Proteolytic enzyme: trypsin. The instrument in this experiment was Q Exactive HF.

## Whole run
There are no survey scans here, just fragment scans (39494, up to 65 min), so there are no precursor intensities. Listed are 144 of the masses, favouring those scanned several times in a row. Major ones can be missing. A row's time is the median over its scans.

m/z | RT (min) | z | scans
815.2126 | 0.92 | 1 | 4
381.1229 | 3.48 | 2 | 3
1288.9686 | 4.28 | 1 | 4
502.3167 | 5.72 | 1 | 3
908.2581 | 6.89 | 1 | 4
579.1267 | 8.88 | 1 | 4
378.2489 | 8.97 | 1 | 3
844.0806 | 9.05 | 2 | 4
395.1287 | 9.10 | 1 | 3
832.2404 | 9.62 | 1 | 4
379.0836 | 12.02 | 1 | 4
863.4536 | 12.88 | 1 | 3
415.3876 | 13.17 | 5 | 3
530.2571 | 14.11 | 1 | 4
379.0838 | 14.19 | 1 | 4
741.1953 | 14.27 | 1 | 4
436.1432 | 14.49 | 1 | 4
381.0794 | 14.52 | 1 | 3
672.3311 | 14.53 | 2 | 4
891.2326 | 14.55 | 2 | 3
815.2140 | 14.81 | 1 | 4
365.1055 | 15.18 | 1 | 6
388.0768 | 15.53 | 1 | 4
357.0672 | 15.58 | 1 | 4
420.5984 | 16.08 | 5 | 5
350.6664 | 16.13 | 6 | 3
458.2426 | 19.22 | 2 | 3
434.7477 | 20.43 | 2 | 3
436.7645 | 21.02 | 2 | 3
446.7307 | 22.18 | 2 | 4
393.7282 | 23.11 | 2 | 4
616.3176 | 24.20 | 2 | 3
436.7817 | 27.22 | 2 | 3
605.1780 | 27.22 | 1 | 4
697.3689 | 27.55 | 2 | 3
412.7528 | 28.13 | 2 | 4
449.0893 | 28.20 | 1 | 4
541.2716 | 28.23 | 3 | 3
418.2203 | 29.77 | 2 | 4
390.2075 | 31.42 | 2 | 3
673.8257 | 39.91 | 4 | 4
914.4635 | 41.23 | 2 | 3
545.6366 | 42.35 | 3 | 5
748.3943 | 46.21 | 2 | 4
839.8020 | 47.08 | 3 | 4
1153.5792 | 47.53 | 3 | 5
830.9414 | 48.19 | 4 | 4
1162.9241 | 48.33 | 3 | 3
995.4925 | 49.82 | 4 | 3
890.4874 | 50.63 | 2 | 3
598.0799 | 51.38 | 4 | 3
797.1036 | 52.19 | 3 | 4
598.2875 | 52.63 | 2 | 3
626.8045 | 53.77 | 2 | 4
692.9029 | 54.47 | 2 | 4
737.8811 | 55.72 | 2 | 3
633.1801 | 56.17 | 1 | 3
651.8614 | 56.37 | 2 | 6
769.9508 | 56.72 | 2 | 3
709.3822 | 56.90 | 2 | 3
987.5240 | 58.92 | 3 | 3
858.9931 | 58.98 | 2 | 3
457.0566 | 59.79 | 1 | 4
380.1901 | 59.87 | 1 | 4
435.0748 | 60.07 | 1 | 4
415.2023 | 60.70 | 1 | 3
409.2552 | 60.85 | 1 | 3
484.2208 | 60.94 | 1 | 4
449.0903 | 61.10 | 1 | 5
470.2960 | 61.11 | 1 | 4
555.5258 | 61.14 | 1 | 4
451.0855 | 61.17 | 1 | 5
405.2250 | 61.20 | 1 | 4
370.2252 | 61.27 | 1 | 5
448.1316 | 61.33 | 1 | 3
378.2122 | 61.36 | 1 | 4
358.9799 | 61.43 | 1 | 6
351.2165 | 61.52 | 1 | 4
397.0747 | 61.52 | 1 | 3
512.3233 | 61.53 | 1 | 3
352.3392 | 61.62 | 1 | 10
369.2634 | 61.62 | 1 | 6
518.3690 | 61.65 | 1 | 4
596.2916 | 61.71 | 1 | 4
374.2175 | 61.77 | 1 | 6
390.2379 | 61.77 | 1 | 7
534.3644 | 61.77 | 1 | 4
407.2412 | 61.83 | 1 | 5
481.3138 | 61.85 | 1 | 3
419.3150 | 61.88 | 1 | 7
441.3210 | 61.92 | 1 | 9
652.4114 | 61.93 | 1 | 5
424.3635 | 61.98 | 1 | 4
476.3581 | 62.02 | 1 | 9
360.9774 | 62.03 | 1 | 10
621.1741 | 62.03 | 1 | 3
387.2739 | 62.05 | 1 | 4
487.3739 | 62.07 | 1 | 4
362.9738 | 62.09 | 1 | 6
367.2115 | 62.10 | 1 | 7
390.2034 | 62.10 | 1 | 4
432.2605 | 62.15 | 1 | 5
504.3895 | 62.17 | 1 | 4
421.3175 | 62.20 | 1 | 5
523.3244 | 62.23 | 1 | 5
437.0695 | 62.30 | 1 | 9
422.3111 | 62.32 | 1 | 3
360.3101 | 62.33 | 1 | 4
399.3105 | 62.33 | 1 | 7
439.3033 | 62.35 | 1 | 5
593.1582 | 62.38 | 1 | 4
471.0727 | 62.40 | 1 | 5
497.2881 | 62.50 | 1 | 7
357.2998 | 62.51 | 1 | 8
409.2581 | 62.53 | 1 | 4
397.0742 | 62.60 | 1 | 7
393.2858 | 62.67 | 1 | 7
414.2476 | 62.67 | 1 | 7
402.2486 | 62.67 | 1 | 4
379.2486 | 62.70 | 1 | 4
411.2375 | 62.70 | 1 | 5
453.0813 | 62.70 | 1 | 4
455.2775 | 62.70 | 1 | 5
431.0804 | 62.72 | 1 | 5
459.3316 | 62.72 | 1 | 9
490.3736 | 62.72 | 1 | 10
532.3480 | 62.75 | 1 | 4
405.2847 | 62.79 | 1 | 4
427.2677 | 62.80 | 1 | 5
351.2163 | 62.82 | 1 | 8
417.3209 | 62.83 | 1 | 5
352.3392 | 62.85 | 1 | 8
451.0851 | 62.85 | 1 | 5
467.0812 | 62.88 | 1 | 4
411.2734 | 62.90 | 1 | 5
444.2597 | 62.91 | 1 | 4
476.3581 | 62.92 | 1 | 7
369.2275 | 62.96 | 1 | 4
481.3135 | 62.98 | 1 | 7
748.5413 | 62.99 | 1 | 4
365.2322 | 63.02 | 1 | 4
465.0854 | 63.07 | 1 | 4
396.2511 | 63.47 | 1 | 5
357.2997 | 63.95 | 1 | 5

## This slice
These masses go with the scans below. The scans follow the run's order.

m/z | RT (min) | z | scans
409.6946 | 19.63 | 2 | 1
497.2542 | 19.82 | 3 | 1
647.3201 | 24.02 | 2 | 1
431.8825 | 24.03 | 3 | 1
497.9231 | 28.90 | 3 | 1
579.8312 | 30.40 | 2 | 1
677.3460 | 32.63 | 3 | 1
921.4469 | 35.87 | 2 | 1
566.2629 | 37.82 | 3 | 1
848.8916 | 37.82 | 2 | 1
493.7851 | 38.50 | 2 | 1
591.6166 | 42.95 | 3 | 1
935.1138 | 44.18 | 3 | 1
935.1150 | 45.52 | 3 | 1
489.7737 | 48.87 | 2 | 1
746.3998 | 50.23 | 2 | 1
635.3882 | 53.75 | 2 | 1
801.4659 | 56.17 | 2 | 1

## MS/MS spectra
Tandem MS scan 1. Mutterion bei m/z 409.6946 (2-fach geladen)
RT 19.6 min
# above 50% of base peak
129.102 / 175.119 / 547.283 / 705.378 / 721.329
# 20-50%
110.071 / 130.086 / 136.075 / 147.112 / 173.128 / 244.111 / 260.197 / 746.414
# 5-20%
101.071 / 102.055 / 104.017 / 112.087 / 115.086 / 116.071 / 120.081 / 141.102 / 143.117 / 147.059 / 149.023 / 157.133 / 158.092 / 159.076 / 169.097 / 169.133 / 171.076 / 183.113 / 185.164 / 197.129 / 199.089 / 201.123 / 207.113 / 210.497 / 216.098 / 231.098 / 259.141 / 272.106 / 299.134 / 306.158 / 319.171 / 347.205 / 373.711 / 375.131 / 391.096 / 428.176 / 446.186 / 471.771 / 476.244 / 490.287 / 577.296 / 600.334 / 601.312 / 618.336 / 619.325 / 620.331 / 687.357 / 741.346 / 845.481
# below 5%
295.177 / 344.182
Labelled peaks:
  175.119 y1
  347.205 y3
  476.244 y4
  547.283 y5
  721.329 y6
  272.106 b2
  158.092 y1-17
  259.141 y2-17
  244.111 a2
  375.131 internal C[+71.0371]AE
  102.055 Imm-E
  112.087 Imm-R-17
Interpretation: PC[+71.0371]AEATR
Confidence in the match: 0.90

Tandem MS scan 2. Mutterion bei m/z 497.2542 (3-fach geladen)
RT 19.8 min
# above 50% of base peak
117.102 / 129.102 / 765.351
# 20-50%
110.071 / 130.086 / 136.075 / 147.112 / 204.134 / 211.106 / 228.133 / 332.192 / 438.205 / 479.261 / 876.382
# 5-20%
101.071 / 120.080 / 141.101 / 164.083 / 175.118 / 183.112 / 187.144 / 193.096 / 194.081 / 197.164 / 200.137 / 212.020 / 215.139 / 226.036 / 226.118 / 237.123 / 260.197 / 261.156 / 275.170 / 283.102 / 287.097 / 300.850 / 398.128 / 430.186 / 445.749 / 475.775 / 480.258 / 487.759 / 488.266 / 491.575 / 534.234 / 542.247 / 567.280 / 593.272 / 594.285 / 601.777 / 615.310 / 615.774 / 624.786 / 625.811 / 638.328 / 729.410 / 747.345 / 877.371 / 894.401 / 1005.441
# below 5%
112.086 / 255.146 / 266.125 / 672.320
Labelled peaks:
  147.112 y1
  260.197 y2
  204.134 y3^2+
  638.328 y5
  1005.441 y8
  567.280 y9^2+
  624.786 y10^2+
  542.247 b9^2+
  615.774 b10^2+
  672.320 b11^2+
  129.102 y1-18
  130.086 y1-17
  491.575 precursor-17^3+
  101.071 Imm-Q
  110.071 Imm-H
  120.080 Imm-F
Interpretation: KLDKDDHQCFIK
Confidence in the match: 0.90

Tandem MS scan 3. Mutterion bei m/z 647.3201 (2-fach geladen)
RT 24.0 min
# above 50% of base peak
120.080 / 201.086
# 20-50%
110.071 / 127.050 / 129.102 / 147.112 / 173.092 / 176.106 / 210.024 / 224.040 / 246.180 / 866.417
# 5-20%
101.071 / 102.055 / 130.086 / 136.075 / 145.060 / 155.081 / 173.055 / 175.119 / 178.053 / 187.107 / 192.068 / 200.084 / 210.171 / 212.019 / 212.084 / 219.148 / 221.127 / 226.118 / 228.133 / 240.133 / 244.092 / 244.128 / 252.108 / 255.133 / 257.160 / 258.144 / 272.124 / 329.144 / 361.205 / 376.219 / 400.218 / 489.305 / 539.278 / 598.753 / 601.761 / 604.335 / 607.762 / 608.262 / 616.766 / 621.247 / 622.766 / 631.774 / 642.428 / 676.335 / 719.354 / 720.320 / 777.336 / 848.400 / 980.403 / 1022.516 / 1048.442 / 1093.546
Labelled peaks:
  147.112 y1
  246.180 y2
  361.205 y3
  489.305 y4
  604.335 y5
  719.354 y6
  866.417 y7
  1022.516 y9
  1093.546 y10
  201.086 b2
  272.124 b3
  329.144 b4
  1048.442 b10
  129.102 y1-18
  130.086 y1-17
  848.400 y7-18
  173.092 a2
  244.128 a3
  228.133 internal AGV
  102.055 Imm-E
  120.080 Imm-F
Interpretation: AEAGVFDDKDVK
Confidence in the match: 0.99

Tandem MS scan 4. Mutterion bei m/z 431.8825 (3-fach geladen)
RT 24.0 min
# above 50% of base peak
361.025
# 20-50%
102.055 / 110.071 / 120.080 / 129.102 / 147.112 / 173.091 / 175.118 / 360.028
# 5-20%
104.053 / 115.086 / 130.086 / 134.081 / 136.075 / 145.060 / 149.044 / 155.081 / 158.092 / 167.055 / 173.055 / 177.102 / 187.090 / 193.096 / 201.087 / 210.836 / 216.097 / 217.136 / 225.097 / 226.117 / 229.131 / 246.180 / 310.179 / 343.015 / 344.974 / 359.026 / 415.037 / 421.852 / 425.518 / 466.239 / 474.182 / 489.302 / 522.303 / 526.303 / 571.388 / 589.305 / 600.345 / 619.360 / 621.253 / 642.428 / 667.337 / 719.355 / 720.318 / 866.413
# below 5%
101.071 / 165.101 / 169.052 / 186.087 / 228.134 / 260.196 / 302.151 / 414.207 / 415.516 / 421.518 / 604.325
Same neutral mass as scan 3, at another charge and at about the same time. Shared peaks include that scan's b2, y1, y2, y4, y5, y6 and y7.
Labelled peaks:
  147.112 y1
  246.180 y2
  489.302 y4
  604.325 y5
  719.355 y6
  866.413 y7
  201.087 b2
  129.102 y1-18
  130.086 y1-17
  173.091 a2
  228.134 internal AGV
  474.182 internal DDKD
  102.055 Imm-E
  120.080 Imm-F
Interpretation: AEAGVFDDKDVK
Confidence in the match: 0.99

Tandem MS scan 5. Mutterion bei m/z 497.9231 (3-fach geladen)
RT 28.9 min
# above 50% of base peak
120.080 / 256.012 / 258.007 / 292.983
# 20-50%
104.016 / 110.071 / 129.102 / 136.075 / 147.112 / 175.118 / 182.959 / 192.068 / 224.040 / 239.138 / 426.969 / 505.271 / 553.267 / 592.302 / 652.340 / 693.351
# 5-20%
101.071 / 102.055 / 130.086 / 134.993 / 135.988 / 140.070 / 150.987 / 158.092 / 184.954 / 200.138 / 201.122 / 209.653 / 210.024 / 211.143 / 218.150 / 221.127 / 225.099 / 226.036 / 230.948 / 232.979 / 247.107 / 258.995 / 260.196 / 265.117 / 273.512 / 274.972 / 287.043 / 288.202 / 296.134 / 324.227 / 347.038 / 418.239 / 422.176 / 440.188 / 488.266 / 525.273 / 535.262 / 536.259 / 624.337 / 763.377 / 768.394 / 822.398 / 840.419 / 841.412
Labelled peaks:
  175.118 y1
  418.239 y4
  505.271 y5
  592.302 y6
  693.351 y7
  840.419 y8
  225.099 b2
  296.134 b3
  440.188 b5
  553.267 b6
  652.340 b7
  158.092 y1-17
  422.176 b5-18
  535.262 b6-18
  525.273 a6
  110.071 Imm-H
  120.080 Imm-F
Interpretation: SHAGSLVFTSSSVGR
Confidence in the match: 0.99

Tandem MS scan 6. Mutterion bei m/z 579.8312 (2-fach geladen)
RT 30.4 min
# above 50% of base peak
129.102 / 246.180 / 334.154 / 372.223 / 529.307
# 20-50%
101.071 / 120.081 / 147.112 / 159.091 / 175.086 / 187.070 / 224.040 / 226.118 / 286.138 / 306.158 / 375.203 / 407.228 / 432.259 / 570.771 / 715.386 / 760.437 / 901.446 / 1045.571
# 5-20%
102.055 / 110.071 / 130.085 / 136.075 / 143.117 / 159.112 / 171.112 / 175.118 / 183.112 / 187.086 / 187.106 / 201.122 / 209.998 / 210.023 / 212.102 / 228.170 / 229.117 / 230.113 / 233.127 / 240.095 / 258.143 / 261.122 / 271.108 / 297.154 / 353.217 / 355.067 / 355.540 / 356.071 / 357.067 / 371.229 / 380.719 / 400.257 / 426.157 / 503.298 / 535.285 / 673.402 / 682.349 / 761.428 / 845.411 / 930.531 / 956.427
Labelled peaks:
  147.112 y1
  375.203 y3
  503.298 y4
  673.402 y6
  760.437 y7
  380.719 y7^2+
  930.531 y9
  1045.571 y10
  229.117 b2
  286.138 b3
  129.102 y1-18
  130.085 y1-17
  261.122 y2-17
  201.122 a2
  258.143 a3
  371.229 internal LSGI
Interpretation: IDGLSGIKPMK
Confidence in the match: 0.99

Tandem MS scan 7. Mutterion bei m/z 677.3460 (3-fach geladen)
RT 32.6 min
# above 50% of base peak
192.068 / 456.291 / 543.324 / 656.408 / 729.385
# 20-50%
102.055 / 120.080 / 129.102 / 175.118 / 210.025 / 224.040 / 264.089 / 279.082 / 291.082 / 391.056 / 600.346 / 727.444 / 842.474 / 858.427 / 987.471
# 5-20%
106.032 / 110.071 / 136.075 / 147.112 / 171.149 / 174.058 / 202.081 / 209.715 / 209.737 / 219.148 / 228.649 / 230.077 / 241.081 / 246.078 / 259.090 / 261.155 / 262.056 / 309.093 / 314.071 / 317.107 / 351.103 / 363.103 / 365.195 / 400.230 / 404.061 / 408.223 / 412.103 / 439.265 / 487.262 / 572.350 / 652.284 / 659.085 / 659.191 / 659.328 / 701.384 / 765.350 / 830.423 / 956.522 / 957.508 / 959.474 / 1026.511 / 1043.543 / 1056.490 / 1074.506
Labelled peaks:
  175.118 y1
  456.291 y4
  228.649 y4^2+
  543.324 y5
  656.408 y6
  727.444 y7
  842.474 y8
  956.522 y9
  1043.543 y10
  400.230 b4
  487.262 b5
  600.346 b6
  729.385 b7
  365.195 b7^2+
  858.427 b8
  987.471 b9
  1074.506 b10
  652.284 b12^2+
  439.265 y4-17
  1026.511 y10-17
  1056.490 b10-18
  572.350 a6
  959.474 a9
  202.081 internal SN
  230.077 internal ND
  241.081 internal EE-18
  259.090 internal EE
  317.107 internal SND
  102.055 Imm-E
Interpretation: RATASLEEESNDALSPAIR
Confidence in the match: 0.99

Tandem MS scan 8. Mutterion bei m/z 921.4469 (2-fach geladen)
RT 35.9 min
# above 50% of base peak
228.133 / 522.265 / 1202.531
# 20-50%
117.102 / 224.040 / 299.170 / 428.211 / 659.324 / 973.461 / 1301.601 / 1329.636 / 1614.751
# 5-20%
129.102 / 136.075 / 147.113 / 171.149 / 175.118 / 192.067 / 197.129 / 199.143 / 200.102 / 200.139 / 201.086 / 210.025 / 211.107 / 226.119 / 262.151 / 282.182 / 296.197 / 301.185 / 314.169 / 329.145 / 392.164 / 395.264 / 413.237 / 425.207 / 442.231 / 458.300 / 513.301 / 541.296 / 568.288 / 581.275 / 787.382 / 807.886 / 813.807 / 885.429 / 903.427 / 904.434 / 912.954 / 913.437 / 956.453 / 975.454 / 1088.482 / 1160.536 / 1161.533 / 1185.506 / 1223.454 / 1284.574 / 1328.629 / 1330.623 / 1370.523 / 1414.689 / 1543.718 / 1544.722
Labelled peaks:
  175.118 y1
  262.151 y2
  425.207 y3
  522.265 y4
  659.324 y5
  787.382 y6
  973.461 y7
  1088.482 y8
  1202.531 y9
  1301.601 y10
  1414.689 y11
  1543.718 y12
  1614.751 y13
  807.886 y13^2+
  228.133 b2
  299.170 b3
  428.211 b4
  541.296 b5
  1185.506 y9-17
  1284.574 y10-17
  211.107 b2-17
  200.139 a2
  513.301 a5
  200.102 internal QA
  201.086 internal AE
  314.169 internal AEL
  329.145 internal QAE
  413.237 internal AELV
  442.231 internal QAEL
  136.075 Imm-Y
  1544.722 y12 iso1
Interpretation: VQAELVNDWQHPYSR
Confidence in the match: 0.99

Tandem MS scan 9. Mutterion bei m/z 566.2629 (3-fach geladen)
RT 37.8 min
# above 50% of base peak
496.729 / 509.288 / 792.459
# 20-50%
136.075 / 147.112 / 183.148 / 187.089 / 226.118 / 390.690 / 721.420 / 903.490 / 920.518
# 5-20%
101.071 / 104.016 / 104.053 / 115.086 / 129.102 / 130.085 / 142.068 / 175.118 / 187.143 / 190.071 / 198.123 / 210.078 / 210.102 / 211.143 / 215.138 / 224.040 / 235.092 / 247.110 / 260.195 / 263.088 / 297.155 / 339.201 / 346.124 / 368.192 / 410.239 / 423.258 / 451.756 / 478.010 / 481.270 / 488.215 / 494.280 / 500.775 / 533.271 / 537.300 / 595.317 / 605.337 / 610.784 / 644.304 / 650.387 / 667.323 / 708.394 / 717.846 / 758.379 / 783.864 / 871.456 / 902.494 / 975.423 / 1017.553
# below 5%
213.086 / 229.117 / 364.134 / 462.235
Labelled peaks:
  175.118 y1
  494.280 y3
  390.690 y6^2+
  496.729 y8^2+
  610.784 y10^2+
  667.323 y11^2+
  717.846 y12^2+
  263.088 b2
  364.134 b3
  975.423 y8-17
  488.215 y8-17^2+
  346.124 b3-18
  235.092 a2
  104.053 Imm-M
  136.075 Imm-Y
Interpretation: MMTLLDPDNGDRYR
Confidence in the match: 0.99
Probably co-isolated: LPQAALNYIK (2+), giving y1 147.112, b2 211.143, y2 260.195, b3 339.201, b4 410.239, y3 423.258, y4 537.300, y5 650.387, y6 721.420, y7 792.459, y8 920.518

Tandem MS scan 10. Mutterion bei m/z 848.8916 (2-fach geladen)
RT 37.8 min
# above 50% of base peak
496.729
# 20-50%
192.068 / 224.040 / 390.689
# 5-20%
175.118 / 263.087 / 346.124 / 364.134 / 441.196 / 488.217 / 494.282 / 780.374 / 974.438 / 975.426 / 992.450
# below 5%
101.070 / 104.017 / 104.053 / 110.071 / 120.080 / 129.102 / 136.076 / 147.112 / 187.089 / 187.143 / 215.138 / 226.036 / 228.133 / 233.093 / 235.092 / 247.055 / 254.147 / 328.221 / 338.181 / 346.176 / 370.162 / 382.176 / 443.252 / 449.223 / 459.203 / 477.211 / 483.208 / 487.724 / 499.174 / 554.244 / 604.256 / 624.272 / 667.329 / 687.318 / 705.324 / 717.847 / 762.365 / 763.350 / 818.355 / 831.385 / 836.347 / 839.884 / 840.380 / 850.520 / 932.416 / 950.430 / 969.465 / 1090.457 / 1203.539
Same neutral mass as scan 9, in a different charge state and at about the same time. The peaks in common include that scan's b2, b3, y1, y3, y8^2+, y11^2+ and y12^2+.
Labelled peaks:
  175.118 y1
  338.181 y2
  494.282 y3
  780.374 y6
  992.450 y8
  496.729 y8^2+
  554.244 y9^2+
  667.329 y11^2+
  717.847 y12^2+
  263.087 b2
  364.134 b3
  705.324 b6
  762.365 y6-18
  763.350 y6-17
  974.438 y8-18
  975.426 y8-17
  487.724 y8-18^2+
  488.217 y8-17^2+
  1090.457 y9-17
  1203.539 y10-17
  346.124 b3-18
  459.203 b4-18
  687.318 b6-18
  235.092 a2
  839.884 precursor-18^2+
  840.380 precursor-17^2+
  187.143 internal TL-28
  215.138 internal TL
  233.093 internal MT
  328.221 internal TLL
  346.176 internal MTL
  441.196 internal LDPD
  499.174 internal PDNGD
  104.053 Imm-M
  136.076 Imm-Y
Interpretation: MMTLLDPDNGDRYR
Confidence in the match: 0.99

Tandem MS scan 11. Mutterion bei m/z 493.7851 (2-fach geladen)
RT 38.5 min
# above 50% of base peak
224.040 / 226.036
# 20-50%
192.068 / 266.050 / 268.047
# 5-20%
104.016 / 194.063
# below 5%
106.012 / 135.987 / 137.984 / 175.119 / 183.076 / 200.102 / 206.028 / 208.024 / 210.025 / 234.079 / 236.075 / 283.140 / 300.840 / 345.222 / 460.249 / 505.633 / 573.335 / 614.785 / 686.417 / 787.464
Labelled peaks:
  175.119 y1
  345.222 y3
  460.249 y4
  573.335 y5
  686.417 y6
  787.464 y7
  200.102 b2
  183.076 b2-17
  283.140 b3-18
Interpretation: AQTILDLGR
Confidence in the match: 0.90

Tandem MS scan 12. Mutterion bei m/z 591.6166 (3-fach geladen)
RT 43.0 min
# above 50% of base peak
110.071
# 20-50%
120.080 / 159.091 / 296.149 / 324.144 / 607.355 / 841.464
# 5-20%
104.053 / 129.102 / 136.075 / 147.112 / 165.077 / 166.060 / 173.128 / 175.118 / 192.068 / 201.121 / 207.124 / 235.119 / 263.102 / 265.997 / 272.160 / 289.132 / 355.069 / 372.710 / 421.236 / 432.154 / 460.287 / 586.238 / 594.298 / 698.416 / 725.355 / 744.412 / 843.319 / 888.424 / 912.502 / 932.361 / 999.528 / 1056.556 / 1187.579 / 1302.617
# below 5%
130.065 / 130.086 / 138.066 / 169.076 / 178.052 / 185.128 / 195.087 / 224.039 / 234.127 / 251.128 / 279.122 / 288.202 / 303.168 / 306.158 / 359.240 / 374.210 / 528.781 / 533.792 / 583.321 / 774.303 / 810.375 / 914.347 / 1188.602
Labelled peaks:
  175.118 y1
  288.202 y2
  359.240 y3
  460.287 y4
  607.355 y5
  744.412 y6
  372.710 y6^2+
  841.464 y7
  421.236 y7^2+
  912.502 y8
  999.528 y9
  1056.556 y10
  528.781 y10^2+
  594.298 y11^2+
  1302.617 y12
  725.355 y13^2+
  324.144 b2
  586.238 b4
  774.303 b6
  932.361 b8
  843.319 b7-18
  296.149 a2
  185.128 internal AI
  207.124 internal PH-28
  235.119 internal PH
  263.102 internal FD
  104.053 Imm-M
  110.071 Imm-H
  120.080 Imm-F
  159.091 Imm-W
Interpretation: HWFDMGSAPHFTAIR
Confidence in the match: 0.99

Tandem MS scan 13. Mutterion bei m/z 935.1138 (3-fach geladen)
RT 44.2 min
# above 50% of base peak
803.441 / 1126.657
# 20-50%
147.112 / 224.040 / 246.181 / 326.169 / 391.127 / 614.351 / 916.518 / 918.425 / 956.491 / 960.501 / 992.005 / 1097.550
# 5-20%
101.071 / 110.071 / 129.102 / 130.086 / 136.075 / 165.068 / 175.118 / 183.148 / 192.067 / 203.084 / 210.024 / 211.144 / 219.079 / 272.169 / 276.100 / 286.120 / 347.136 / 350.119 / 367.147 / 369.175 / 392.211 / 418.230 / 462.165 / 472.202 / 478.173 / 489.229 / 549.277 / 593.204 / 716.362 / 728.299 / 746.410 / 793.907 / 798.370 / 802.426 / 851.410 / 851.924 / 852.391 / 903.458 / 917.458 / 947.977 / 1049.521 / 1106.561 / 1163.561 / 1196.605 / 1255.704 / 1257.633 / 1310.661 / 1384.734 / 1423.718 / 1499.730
Labelled peaks:
  147.112 y1
  246.181 y2
  418.230 y4
  614.351 y6
  802.426 y8
  903.458 y9
  960.501 y10
  1097.550 y11
  549.277 y11^2+
  1196.605 y12
  1310.661 y13
  793.907 y15^2+
  851.410 y16^2+
  956.491 y18^2+
  992.005 y19^2+
  1049.521 y20^2+
  1163.561 y22^2+
  203.084 b2
  350.119 b3
  478.173 b4
  593.204 b5
  129.102 y1-18
  130.086 y1-17
  947.977 y18-17^2+
  286.120 b3-64
  183.148 internal PI-28
  211.144 internal PI
  219.079 internal AM(+15.99)
  276.100 internal M(+15.99)Q
  326.169 internal PID
  347.136 internal AM(+15.99)Q
  369.175 internal PVGD
  391.127 internal M(+15.99)QD
  462.165 internal AM(+15.99)QD
  472.202 internal QDLD
  489.229 internal PIDY
  716.362 internal PIDYIN
  101.071 Imm-Q
  110.071 Imm-H
  136.075 Imm-Y
Interpretation: MAM(+15.99)QDLDAPIDYINVHGTSTPVGDVK
Confidence in the match: 0.70
Other possibilities: M(+15.99)AMQDLDAPIDYINVHGTSTPVGDVK - 0.25

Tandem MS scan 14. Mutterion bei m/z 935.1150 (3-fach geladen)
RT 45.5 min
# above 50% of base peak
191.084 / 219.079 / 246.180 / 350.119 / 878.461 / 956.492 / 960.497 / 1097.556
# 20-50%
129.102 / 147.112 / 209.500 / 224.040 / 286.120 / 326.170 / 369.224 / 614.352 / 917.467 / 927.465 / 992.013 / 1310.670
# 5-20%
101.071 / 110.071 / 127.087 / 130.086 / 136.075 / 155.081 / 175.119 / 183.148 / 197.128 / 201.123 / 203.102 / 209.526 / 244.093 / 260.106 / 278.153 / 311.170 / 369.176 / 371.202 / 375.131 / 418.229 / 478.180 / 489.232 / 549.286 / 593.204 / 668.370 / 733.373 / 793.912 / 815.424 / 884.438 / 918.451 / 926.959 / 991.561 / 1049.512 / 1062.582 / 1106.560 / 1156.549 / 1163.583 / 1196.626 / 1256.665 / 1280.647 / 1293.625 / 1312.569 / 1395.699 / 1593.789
Labelled peaks:
  147.112 y1
  246.180 y2
  418.229 y4
  614.352 y6
  960.497 y10
  1097.556 y11
  549.286 y11^2+
  1196.626 y12
  1310.670 y13
  793.912 y15^2+
  956.492 y18^2+
  992.013 y19^2+
  1049.512 y20^2+
  1163.583 y22^2+
  219.079 b2
  350.119 b3
  478.180 b4
  593.204 b5
  129.102 y1-18
  130.086 y1-17
  1293.625 y13-17
  155.081 b2-64
  286.120 b3-64
  191.084 a2
  197.128 internal PV
  244.093 internal QD
  260.106 internal MQ
  326.170 internal PID
  369.176 internal PVGD
  375.131 internal MQD
  489.232 internal PIDY
  101.071 Imm-Q
  110.071 Imm-H
  136.075 Imm-Y
Interpretation: M(+15.99)AMQDLDAPIDYINVHGTSTPVGDVK
Confidence in the match: 0.95

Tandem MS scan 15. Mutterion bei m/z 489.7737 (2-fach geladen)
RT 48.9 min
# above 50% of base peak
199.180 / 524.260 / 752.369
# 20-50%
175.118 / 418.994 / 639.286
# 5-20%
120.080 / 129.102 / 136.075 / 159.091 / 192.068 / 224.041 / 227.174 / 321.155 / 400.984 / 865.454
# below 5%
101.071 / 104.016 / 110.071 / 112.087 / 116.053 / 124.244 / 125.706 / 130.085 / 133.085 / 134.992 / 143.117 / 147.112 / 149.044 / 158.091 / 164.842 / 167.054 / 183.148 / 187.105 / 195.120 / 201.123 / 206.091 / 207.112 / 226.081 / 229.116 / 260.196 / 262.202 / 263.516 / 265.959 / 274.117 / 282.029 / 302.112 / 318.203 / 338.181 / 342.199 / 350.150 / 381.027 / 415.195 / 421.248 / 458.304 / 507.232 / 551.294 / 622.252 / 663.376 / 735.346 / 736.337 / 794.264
Labelled peaks:
  175.118 y1
  338.181 y2
  524.260 y3
  639.286 y4
  752.369 y5
  865.454 y6
  227.174 b2
  158.091 y1-17
  321.155 y2-17
  507.232 y3-17
  735.346 y5-17
  199.180 a2
  201.123 internal LD-28
  229.116 internal LD
  274.117 internal DW-28
  302.112 internal DW
  342.199 internal ILD
  350.150 internal WY
  415.195 internal LDW
  112.087 Imm-R-17
  136.075 Imm-Y
  159.091 Imm-W
Interpretation: LILDWYR
Confidence in the match: 0.99

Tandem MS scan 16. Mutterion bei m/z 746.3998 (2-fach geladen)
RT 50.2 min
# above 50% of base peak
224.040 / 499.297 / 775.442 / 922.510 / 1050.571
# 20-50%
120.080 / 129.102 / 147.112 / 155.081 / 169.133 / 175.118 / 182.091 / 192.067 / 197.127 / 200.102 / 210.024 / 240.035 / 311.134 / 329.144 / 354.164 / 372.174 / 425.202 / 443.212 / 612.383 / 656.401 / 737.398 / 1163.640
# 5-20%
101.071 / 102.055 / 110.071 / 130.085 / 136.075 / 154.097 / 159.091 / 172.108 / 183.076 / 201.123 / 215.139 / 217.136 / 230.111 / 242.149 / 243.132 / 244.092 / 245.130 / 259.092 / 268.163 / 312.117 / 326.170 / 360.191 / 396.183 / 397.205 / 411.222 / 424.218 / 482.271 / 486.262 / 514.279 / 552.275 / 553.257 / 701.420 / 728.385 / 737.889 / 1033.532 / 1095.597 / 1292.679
Labelled peaks:
  175.118 y1
  499.297 y4
  612.383 y5
  775.442 y6
  922.510 y7
  1050.571 y8
  1163.640 y9
  1292.679 y10
  200.102 b2
  329.144 b3
  482.271 y4-17
  1033.532 y8-17
  182.091 b2-18
  183.076 b2-17
  311.134 b3-18
  312.117 b3-17
  424.218 b4-18
  425.202 b4-17
  552.275 b5-18
  553.257 b5-17
  101.071 a1
  172.108 a2
  737.398 precursor-18^2+
  737.889 precursor-17^2+
  215.139 internal EL-28
  242.149 internal LQ
  243.132 internal EL
  102.055 Imm-E
  120.080 Imm-F
  136.075 Imm-Y
Interpretation: QAELQFYLPINR
Confidence in the match: 0.99

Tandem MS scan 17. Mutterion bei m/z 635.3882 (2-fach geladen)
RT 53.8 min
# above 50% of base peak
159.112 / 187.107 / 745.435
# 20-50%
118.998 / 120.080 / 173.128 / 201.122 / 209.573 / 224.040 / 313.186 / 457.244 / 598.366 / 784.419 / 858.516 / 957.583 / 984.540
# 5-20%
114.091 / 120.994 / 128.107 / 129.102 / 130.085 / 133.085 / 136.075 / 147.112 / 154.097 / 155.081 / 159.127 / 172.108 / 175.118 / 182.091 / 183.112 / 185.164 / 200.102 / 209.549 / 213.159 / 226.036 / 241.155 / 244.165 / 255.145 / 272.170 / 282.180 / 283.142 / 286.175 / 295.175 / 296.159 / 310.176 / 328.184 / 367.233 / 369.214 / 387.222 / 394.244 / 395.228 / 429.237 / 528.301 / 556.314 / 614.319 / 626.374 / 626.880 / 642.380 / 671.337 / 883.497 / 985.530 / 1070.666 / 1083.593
Labelled peaks:
  175.118 y1
  272.170 y2
  598.366 y6
  745.435 y7
  858.516 y8
  957.583 y9
  1070.666 y10
  200.102 b2
  313.186 b3
  255.145 y2-17
  182.091 b2-18
  295.175 b3-18
  296.159 b3-17
  394.244 b4-18
  395.228 b4-17
  172.108 a2
  626.374 precursor-18^2+
  367.233 internal GLVP
  120.080 Imm-F
  626.880 precursor-18^2+ iso1
Interpretation: QALVIFGGLVPR
Confidence in the match: 0.99
Probably co-isolated: SVVTVIDVFYK (2+), giving y1 147.112, b2 187.107, b3 286.175, y2 310.176, b4 387.222, y3 457.244, y4 556.314, y5 671.337, y6 784.419, y8 984.540

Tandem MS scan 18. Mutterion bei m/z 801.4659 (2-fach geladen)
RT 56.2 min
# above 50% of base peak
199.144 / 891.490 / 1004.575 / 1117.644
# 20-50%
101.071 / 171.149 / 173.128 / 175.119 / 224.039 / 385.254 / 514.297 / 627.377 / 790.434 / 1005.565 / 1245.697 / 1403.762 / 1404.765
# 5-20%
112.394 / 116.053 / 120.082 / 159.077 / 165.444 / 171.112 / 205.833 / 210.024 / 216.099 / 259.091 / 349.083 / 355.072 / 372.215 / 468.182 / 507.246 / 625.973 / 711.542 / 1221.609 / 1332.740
Labelled peaks:
  175.119 y1
  385.254 y3
  514.297 y4
  627.377 y5
  790.434 y6
  891.490 y7
  1004.575 y8
  1117.644 y9
  1245.697 y10
  1332.740 y11
  1403.762 y12
  199.144 b2
  171.149 a2
  159.077 internal AS
  171.112 internal VA
  216.099 internal SQ
  101.071 Imm-Q
  1404.765 y12 iso1
Interpretation: VVASQLLTYIEPLR
Confidence in the match: 0.99

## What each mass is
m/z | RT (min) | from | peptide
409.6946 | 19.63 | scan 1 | PC[+71.0371]AEATR
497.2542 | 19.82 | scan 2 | KLDKDDHQCFIK
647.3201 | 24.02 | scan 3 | AEAGVFDDKDVK
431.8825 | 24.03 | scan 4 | AEAGVFDDKDVK
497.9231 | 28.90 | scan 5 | SHAGSLVFTSSSVGR
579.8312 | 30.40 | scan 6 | IDGLSGIKPMK
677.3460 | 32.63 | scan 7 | RATASLEEESNDALSPAIR
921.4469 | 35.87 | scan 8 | VQAELVNDWQHPYSR
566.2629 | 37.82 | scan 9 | MMTLLDPDNGDRYR
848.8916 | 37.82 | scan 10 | MMTLLDPDNGDRYR
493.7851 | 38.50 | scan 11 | AQTILDLGR
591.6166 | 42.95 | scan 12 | HWFDMGSAPHFTAIR
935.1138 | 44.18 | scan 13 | MAM(+15.99)QDLDAPIDYINVHGTSTPVGDVK (site uncertain)
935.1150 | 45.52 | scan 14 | M(+15.99)AMQDLDAPIDYINVHGTSTPVGDVK
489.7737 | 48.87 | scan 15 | LILDWYR
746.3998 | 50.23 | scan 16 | QAELQFYLPINR
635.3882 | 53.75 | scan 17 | QALVIFGGLVPR
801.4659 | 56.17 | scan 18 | VVASQLLTYIEPLR